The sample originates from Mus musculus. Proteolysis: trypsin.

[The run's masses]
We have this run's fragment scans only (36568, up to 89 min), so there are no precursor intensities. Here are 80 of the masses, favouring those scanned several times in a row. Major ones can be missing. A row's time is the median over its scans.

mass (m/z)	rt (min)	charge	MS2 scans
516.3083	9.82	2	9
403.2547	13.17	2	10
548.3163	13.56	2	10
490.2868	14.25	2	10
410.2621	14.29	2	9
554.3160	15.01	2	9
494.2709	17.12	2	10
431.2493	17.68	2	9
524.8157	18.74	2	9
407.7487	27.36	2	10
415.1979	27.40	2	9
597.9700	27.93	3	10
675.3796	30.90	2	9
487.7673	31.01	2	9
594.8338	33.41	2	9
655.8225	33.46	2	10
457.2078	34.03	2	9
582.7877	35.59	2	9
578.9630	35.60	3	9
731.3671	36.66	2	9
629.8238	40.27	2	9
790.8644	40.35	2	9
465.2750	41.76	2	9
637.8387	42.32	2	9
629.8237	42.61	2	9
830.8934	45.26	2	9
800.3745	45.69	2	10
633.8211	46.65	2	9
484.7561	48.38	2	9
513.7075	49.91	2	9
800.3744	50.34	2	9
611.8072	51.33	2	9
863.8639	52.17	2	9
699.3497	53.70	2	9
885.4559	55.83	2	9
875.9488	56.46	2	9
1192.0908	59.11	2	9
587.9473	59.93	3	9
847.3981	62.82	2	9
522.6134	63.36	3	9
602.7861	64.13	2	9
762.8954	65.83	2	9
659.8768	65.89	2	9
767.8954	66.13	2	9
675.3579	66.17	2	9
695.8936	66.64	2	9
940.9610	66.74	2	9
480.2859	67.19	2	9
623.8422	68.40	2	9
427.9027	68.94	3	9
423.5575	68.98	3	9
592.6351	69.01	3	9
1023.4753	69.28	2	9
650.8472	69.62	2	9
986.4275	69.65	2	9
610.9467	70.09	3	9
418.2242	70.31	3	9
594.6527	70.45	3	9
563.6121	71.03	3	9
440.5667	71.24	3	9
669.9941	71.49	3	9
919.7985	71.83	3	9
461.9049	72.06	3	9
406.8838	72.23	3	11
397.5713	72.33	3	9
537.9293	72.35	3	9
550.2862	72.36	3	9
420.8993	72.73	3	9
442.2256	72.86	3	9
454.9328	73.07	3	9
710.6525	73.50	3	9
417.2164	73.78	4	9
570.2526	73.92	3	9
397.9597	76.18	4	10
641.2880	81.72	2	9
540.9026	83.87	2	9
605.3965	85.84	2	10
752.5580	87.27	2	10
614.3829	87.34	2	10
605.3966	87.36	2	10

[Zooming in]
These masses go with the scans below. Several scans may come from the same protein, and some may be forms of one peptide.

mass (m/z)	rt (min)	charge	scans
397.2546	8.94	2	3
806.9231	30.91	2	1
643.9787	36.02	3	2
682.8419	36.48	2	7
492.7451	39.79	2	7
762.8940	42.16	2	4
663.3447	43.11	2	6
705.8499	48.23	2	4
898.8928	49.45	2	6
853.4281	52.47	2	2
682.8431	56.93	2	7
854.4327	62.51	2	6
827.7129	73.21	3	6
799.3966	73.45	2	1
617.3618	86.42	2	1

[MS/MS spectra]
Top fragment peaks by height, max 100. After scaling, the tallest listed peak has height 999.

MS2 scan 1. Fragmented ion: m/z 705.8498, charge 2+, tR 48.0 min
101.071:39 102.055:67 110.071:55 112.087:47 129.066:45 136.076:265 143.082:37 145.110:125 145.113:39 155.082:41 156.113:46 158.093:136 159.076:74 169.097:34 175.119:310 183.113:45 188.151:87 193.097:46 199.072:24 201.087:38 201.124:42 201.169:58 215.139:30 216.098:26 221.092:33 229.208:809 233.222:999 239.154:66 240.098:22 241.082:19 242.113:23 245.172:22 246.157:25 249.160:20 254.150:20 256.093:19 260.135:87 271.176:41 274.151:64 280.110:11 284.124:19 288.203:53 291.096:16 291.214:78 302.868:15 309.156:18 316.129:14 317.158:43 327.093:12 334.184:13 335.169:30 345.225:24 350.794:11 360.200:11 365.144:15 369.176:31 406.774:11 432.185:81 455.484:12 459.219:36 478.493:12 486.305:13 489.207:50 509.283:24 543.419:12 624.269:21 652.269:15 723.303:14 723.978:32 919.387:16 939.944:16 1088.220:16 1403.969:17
Assigned peaks: 175.119 y1 | 136.076 immonium Y | 158.093 y1-NH3 | 145.110 whole tag | 260.135 b1 | 432.185 b3 | 102.055 immonium E | 288.203 y2 | 489.207 b4 | 112.087 immonium R-NH3 | 317.158 b2 | 271.176 y2-NH3 | 652.269 b5
Candidate: (+144.10)-DGN(+0.98)GYISAAELR
Probability: 99%

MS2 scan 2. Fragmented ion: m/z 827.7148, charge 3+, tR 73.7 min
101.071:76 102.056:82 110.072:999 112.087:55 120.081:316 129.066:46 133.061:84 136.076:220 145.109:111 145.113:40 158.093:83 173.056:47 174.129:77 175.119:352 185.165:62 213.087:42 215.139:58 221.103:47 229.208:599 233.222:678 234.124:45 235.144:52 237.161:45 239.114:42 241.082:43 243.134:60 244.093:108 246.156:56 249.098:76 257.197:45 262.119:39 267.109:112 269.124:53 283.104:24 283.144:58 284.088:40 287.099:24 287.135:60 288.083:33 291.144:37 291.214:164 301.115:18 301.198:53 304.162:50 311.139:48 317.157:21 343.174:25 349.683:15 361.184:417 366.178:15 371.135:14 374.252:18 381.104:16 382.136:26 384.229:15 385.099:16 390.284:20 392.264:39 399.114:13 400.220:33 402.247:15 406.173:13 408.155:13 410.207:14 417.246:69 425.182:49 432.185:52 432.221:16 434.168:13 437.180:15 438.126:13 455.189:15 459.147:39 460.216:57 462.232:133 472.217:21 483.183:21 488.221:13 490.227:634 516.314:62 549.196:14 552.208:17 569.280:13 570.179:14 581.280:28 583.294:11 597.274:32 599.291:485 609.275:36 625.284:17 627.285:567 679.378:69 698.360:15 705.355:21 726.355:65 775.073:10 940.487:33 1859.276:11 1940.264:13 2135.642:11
Assigned peaks: 110.072 immonium H | 490.227 b3 | 627.285 b4 | 599.291 a4 | 361.184 b2 | 175.119 y1 | 120.081 immonium F | 136.076 immonium Y | 462.232 a3 | 267.109 internal EH | 145.109 whole tag | 244.093 internal DQ | 158.093 y1-NH3 | 102.056 immonium E | 101.071 immonium Q | 249.098 internal EH-H2O | 417.246 y3 | 679.378 y5 | 726.355 b5 | 516.314 y4 | 243.134 internal IE | 287.135 y2-NH3 | 283.144 internal FY-CO | 215.139 internal IE-CO | 246.156 b1 | 112.087 immonium R-NH3 | 304.162 y2 | 425.182 internal NFY | 311.139 internal FY | 173.056 internal GD | 234.124 internal NF-CO | 239.114 internal EH-CO | 262.119 internal NF | 609.275 b4-H2O | 288.083 internal GDD | 940.487 y7 | 400.220 y3-NH3 | 382.136 internal DEH | 343.174 b2-H2O | 287.099 internal GDN | 472.217 b3-H2O | 301.115 internal DQG | 366.178 internal EHV | 698.360 a5 | 410.207 internal FYV | 434.168 internal GDNF
Candidate: (+144.10)-TDEHVIDQGDDGDNFYVIER
Probability: 99%

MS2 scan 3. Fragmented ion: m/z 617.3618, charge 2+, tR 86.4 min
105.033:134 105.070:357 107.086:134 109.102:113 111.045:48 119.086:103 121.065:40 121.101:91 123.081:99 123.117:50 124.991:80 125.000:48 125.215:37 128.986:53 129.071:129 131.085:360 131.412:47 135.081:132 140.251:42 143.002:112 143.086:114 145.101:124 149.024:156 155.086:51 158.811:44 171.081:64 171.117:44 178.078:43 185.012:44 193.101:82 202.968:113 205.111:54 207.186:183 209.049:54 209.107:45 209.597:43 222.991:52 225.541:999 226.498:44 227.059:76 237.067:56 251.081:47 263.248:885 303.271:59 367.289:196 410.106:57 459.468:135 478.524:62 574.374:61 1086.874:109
Assigned peaks: 574.374 y4
Candidate: (+144.10)-FDPRPVSK(+144.10)
Probability: 30%
Also possible: none of these (70%)

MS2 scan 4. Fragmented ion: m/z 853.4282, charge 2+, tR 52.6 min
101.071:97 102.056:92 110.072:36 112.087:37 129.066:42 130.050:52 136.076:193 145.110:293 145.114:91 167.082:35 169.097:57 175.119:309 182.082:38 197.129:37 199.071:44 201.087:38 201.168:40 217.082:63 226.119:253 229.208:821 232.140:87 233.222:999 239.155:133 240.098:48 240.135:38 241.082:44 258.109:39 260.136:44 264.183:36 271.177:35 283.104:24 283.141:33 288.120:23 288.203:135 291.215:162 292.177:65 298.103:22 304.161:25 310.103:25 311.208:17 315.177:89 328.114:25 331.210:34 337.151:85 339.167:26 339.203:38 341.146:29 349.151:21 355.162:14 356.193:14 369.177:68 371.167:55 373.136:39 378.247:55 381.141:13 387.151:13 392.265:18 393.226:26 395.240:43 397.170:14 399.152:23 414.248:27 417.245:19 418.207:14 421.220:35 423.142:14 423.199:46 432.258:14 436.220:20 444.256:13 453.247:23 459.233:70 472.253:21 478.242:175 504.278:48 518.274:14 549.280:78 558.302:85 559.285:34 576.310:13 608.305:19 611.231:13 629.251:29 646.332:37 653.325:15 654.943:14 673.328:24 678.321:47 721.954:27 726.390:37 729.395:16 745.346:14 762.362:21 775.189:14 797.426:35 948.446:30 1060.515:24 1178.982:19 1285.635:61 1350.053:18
Assigned peaks: 175.119 y1 | 145.110 whole tag | 288.203 y2 | 101.071 immonium Q | 102.056 immonium E | 292.177 b1 | 1285.635 y11 | 504.278 y4 | 112.087 immonium R-NH3 | 646.332 b4 | 264.183 a1 | 271.177 y2-NH3 | 421.220 b2 | 393.226 a2 | 762.362 y6 | 417.245 y3 | 518.274 b3
Candidate: (+144.10)-FEPQINAEESEIR
Probability: 90%

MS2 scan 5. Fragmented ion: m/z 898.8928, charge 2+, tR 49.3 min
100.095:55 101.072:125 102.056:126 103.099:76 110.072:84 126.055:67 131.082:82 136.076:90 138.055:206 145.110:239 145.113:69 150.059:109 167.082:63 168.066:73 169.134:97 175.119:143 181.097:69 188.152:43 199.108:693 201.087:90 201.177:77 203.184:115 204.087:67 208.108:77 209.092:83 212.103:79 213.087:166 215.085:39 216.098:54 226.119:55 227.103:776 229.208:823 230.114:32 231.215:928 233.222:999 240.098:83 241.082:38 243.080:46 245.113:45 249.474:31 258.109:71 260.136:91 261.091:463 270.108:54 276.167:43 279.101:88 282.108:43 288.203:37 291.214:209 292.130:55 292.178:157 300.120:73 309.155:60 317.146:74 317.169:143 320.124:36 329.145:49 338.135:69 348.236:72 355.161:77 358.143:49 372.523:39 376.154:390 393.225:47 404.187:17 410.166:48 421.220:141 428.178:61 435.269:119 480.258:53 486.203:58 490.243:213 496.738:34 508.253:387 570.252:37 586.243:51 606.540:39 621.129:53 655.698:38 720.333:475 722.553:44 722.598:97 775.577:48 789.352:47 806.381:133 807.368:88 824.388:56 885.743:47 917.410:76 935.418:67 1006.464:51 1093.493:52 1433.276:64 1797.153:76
Assigned peaks: 720.333 b5 | 261.091 y2-H2O | 376.154 y3 | 508.253 b3 | 145.110 whole tag | 490.243 b3-H2O | 292.178 b1 | 421.220 b2 | 102.056 immonium E | 101.072 immonium Q | 150.059 y1 | 807.368 b6 | 279.101 y2 | 212.103 internal ASA-H2O | 355.161 internal EQP | 917.410 b7-H2O | 300.120 internal SPD | 935.418 b7 | 428.178 internal PDSQ | 486.203 y4-H2O | 480.258 a3 | 1093.493 b9 | 586.243 internal PDSQAS | 1006.464 b8 | 358.143 y3-H2O | 329.145 internal AEQ | 393.225 a2 | 789.352 b6-H2O | 282.108 internal SPD-H2O | 230.114 internal ASA
Candidate: (+144.10)-FESPDSQASAEQPEM
Probability: 99%

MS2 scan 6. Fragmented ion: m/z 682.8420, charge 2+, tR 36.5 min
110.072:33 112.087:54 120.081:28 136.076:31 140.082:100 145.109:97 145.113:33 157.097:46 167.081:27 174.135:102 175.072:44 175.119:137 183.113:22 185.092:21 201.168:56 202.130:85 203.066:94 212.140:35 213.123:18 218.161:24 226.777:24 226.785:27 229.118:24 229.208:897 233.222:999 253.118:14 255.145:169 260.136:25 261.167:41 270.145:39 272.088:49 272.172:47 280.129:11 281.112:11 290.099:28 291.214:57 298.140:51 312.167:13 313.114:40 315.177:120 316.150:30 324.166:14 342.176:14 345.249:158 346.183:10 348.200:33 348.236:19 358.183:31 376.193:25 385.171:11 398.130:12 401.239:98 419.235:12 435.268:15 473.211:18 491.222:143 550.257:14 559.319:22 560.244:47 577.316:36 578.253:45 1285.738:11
Assigned peaks: 255.145 y2-NH3 | 491.222 b4 | 175.119 y1 | 174.135 a1 | 145.109 whole tag | 202.130 b1 | 112.087 immonium R-NH3 | 298.140 internal DSL-H2O | 272.088 internal SSD-H2O | 272.172 y2 | 560.244 b5-H2O | 578.253 b5 | 261.167 a2 | 348.200 a3 | 358.183 b3-H2O | 316.150 internal DSL | 290.099 internal SSD | 376.193 b3 | 559.319 y5 | 473.211 b4-H2O | 550.257 a5 | 342.176 y3-NH3
Candidate: (+144.10)-GSSDSLDSLSPR
Probability: 99%

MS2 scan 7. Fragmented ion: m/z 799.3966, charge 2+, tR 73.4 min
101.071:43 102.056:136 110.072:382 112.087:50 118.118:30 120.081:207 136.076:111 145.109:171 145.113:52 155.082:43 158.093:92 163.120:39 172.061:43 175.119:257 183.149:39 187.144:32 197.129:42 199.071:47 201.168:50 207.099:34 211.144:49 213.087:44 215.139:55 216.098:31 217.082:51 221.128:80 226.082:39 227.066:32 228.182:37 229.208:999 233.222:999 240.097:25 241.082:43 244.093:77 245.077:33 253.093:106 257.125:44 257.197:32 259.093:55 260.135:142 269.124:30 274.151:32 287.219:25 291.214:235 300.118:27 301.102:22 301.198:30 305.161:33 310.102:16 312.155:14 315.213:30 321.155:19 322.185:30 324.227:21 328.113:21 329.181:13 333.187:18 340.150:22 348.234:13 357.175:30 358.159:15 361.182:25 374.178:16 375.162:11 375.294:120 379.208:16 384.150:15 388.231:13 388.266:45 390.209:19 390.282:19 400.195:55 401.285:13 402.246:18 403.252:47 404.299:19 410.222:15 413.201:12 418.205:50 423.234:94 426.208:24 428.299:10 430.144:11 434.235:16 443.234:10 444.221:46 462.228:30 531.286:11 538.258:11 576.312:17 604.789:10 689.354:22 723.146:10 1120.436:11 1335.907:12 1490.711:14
Assigned peaks: 175.119 y1 | 120.081 immonium F | 145.109 whole tag | 260.135 b1 | 102.056 immonium E | 423.234 y3 | 158.093 y1-NH3 | 112.087 immonium R-NH3 | 444.221 b3-H2O | 305.161 y2-NH3 | 322.185 y2 | 462.228 b3 | 361.182 b2 | 689.354 b5 | 333.187 a2 | 434.235 a3 | 538.258 y4
Candidate: (+144.10)-DTTINEIEDTFR
Probability: 99%

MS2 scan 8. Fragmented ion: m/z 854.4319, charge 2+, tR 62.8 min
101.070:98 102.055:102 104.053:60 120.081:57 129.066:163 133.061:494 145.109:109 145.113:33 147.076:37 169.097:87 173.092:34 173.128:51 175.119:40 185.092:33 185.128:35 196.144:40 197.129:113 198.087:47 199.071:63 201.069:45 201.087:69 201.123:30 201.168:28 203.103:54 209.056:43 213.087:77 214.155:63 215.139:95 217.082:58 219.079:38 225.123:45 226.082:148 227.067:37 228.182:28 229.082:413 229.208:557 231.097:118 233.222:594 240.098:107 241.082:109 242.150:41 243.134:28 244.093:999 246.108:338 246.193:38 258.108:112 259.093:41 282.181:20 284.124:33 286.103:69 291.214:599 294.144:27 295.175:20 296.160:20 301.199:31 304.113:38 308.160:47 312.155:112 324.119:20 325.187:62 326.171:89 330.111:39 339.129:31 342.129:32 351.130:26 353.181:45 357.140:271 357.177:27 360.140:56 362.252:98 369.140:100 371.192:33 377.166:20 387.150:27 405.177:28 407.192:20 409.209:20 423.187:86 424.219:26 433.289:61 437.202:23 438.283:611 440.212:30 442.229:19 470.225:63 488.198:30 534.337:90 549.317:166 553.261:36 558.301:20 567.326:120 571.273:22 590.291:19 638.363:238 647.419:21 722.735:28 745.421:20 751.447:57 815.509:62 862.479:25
Assigned peaks: 438.283 y2 | 291.214 y1 | 229.082 b2 | 357.140 b3 | 638.363 y4 | 549.317 y3-H2O | 567.326 y3 | 145.109 whole tag | 102.055 immonium E | 369.140 internal EEQ-H2O | 101.070 immonium Q | 201.087 a2 | 470.225 b4 | 120.081 immonium F | 751.447 y5 | 360.140 internal TEE | 353.181 internal EQI-H2O | 553.261 b5-H2O | 371.192 internal EQI | 342.129 internal TEE-H2O | 339.129 b3-H2O | 488.198 internal TEEQ | 357.177 internal DQL | 387.150 internal EEQ | 862.479 y6-NH3 | 571.273 b5 | 442.229 a4
Candidate: (+42.01)-ADQLTEEQIAEFK(+144.10)
Probability: 99%

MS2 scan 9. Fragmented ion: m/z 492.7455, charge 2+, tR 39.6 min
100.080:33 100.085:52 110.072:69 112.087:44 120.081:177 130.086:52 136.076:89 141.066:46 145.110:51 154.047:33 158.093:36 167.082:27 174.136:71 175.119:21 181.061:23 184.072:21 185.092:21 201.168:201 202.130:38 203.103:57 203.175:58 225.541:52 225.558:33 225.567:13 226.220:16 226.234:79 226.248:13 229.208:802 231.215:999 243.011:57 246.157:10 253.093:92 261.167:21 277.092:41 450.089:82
Assigned peaks: nothing assigned
Candidate: no confident match

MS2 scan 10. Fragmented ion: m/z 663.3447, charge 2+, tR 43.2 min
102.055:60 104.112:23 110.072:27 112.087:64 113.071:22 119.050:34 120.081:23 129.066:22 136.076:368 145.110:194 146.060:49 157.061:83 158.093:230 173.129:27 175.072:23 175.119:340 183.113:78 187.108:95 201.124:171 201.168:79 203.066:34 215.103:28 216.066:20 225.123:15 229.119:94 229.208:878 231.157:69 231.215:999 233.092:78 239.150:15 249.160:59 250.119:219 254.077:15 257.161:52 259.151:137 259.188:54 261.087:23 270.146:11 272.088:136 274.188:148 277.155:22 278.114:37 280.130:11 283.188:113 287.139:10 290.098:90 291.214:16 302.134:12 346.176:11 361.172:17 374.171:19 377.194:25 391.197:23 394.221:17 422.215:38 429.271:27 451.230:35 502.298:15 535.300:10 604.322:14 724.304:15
Assigned peaks: 136.076 immonium Y | 175.119 y1 | 158.093 y1-NH3 | 145.110 whole tag | 274.188 y2 | 259.151 b1 | 272.088 internal SSD-H2O | 290.098 internal SSD | 231.157 a1 | 112.087 immonium R-NH3 | 102.055 immonium E | 257.161 y2-NH3 | 422.215 b2 | 394.221 a2 | 502.298 y4 | 604.322 b4-H2O | 302.134 internal SDV | 535.300 b3
Candidate: (+144.10)-NYLSSDVEVR
Probability: 75%
Also possible: none of these (25%)

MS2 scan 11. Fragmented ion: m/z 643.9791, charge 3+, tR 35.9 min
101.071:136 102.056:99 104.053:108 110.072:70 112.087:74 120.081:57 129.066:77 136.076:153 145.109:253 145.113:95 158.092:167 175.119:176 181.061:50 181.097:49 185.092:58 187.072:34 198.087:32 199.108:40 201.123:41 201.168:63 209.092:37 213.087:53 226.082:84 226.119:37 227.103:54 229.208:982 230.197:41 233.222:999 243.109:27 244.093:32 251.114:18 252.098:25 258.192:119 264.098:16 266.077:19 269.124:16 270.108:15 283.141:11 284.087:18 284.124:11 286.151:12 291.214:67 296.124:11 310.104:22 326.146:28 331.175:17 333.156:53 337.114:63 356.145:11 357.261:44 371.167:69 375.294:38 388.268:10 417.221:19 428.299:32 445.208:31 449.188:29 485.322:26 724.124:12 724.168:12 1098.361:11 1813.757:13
Assigned peaks: 145.109 whole tag | 175.119 y1 | 158.092 y1-NH3 | 101.071 immonium Q | 258.192 b1 | 104.053 immonium M | 102.056 immonium E | 112.087 immonium R-NH3 | 357.261 b2 | 230.197 a1 | 428.299 b3 | 485.322 b4 | 417.221 y4 | 286.151 y2-NH3
Candidate: (+144.10)-LVAGEMGQNEPDQGGQR
Probability: 90%

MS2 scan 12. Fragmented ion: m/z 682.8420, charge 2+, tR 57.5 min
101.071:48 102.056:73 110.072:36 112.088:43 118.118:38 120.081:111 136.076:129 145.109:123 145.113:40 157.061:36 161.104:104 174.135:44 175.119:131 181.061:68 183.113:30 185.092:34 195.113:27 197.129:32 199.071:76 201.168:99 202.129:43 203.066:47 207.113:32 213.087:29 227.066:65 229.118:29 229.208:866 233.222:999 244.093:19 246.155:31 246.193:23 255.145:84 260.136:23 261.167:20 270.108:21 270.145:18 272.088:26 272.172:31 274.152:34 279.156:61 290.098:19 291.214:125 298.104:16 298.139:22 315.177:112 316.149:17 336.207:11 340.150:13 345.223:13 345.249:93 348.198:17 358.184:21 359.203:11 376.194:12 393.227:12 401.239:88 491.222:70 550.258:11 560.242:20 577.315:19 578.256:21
The same precursor as scan 6, but 21 min later. Recurring here: scan 6's b1, b3, b4, b5, y1 and y2.
Assigned peaks: 175.119 y1 | 145.109 whole tag | 255.145 y2-NH3 | 491.222 b4 | 174.135 a1 | 202.129 b1 | 112.088 immonium R-NH3 | 272.172 y2 | 358.184 b3-H2O | 578.256 b5 | 261.167 a2 | 560.242 b5-H2O | 348.198 a3 | 376.194 b3 | 550.258 a5 | 359.203 y3
Candidate: (+144.10)-GSSDSLDSLSPR
Probability: 90%

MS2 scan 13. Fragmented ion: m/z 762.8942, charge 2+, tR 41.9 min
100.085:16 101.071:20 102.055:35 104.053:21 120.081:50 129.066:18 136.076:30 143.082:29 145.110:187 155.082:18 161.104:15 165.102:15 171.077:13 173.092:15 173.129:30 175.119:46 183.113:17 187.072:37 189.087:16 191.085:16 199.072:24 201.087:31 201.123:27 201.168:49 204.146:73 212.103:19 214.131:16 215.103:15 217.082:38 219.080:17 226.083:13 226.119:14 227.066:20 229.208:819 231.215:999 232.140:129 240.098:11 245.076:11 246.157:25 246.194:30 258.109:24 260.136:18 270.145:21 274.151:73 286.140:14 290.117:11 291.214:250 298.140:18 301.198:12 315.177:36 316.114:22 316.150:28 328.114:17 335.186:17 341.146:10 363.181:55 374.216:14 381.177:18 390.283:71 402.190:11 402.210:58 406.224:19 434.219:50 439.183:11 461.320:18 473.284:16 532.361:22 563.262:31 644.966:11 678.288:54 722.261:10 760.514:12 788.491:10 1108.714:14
Assigned peaks: 291.214 y1 | 145.110 whole tag | 232.140 b1 | 204.146 a1 | 390.283 y2 | 363.181 b2 | 678.288 b5 | 434.219 b3 | 102.055 immonium E | 563.262 b4 | 532.361 y4 | 104.053 immonium M | 406.224 a3 | 461.320 y3 | 335.186 a2
Candidate: (+144.10)-SMAEDTVDAAVK(+144.10)
Probability: 99%

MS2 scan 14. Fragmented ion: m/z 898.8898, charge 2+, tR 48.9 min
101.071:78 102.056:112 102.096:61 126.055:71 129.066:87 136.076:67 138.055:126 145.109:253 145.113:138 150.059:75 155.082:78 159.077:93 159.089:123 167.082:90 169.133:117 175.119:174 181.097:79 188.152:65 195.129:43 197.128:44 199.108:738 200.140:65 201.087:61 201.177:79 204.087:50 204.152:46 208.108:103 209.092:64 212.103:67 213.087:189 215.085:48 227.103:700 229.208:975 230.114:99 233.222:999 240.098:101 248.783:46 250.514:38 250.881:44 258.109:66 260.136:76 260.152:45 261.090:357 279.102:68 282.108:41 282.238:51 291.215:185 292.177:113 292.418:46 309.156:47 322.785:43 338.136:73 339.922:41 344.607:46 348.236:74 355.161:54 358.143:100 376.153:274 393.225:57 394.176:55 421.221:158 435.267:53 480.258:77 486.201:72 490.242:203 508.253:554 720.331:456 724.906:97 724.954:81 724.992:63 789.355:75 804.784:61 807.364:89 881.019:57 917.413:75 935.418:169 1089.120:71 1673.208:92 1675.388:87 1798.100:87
The same precursor as scan 5 and at about the same time. Shared peaks include scan 5's b2, b3, b5, b6, b7, y1, y2 and y3.
Assigned peaks: 508.253 b3 | 720.331 b5 | 261.090 y2-H2O | 376.153 y3 | 145.109 whole tag | 490.242 b3-H2O | 935.418 b7 | 421.221 b2 | 292.177 b1 | 102.056 immonium E | 358.143 y3-H2O | 230.114 internal ASA | 807.364 b6 | 101.071 immonium Q | 480.258 a3 | 789.355 b6-H2O | 917.413 b7-H2O | 150.059 y1 | 486.201 y4-H2O | 279.102 y2 | 212.103 internal ASA-H2O | 393.225 a2 | 355.161 internal EQP
Candidate: (+144.10)-FESPDSQASAEQPEM
Probability: 99%

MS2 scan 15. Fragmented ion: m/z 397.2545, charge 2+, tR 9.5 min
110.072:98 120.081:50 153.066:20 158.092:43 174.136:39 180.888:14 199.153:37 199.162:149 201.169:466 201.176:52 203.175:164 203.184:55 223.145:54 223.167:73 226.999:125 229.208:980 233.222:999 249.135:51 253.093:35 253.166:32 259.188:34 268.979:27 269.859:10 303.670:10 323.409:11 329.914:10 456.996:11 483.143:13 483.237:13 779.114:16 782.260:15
Assigned peaks: nothing assigned
Candidate: unknown

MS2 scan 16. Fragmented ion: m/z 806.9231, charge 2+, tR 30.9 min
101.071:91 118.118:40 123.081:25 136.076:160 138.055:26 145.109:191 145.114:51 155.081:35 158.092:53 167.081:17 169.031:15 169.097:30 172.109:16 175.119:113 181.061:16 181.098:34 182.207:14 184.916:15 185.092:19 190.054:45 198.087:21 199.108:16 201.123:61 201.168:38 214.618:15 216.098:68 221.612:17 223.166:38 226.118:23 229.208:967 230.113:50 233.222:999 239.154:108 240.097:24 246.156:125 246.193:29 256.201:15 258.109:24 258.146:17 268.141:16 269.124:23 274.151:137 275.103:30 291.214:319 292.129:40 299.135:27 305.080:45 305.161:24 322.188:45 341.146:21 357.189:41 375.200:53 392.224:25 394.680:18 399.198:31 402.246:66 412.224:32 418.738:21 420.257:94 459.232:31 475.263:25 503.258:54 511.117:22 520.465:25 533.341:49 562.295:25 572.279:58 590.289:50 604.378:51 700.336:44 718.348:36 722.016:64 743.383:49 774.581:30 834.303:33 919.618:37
Assigned peaks: 291.214 y1 | 145.109 whole tag | 136.076 immonium Y | 274.151 b1 | 246.156 a1 | 420.257 y2 | 101.071 immonium Q | 402.246 y2-H2O | 572.279 b4-H2O | 503.258 b3 | 375.200 b2 | 604.378 y4 | 590.289 b4 | 533.341 y3 | 700.336 b5-H2O | 357.189 b2-H2O | 718.348 b5 | 475.263 a3 | 562.295 a4
Candidate: (+144.10)-ETQSQYQALEK(+144.10)
Probability: 99%

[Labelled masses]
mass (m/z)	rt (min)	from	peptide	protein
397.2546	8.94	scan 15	unknown	-
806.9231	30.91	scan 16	(+144.10)-ETQSQYQALEK(+144.10)	Ppp1r9a
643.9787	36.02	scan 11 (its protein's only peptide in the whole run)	(+144.10)-LVAGEMGQNEPDQGGQR	Hsd17b10 (rests on one peptide)
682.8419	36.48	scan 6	(+144.10)-GSSDSLDSLSPR	Ppp1r9a
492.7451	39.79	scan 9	unknown	-
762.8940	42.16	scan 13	(+144.10)-SMAEDTVDAAVK(+144.10)	Gpd2
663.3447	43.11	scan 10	(+144.10)-NYLSSDVEVR (uncertain)	Gpd2, if the peptide is right
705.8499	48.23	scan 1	(+144.10)-DGN(+0.98)GYISAAELR	Calm1
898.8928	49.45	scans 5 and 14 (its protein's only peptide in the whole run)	(+144.10)-FESPDSQASAEQPEM	Vps26a (rests on one peptide)
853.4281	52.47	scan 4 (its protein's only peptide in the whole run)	(+144.10)-FEPQINAEESEIR	Gk (rests on one peptide)
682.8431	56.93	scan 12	(+144.10)-GSSDSLDSLSPR	Ppp1r9a
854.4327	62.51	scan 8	(+42.01)-ADQLTEEQIAEFK(+144.10)	Calm1 (or a close relative)
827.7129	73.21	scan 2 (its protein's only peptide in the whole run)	(+144.10)-TDEHVIDQGDDGDNFYVIER	Prkar2a (rests on one peptide)
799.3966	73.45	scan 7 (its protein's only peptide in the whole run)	(+144.10)-DTTINEIEDTFR	Atp6v1f (rests on one peptide)
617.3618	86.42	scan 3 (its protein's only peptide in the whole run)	(+144.10)-FDPRPVSK(+144.10) (only a guess)	Tango2, if the peptide is right (rests on one peptide)

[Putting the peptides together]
- Scans 1 and 8: 2 peptides of Calmodulin-1 (Calm1, P0DP26). These scans cover residues 2-14 and 96-107 of its 149 residues. 1 of the peptides could also come from a close relative.
- Scans 6, 12 and 16: 2 peptides of Neurabin-1 (Ppp1r9a, H3BJD6). These scans cover residues 183-194 and 753-763 of its 1292 residues.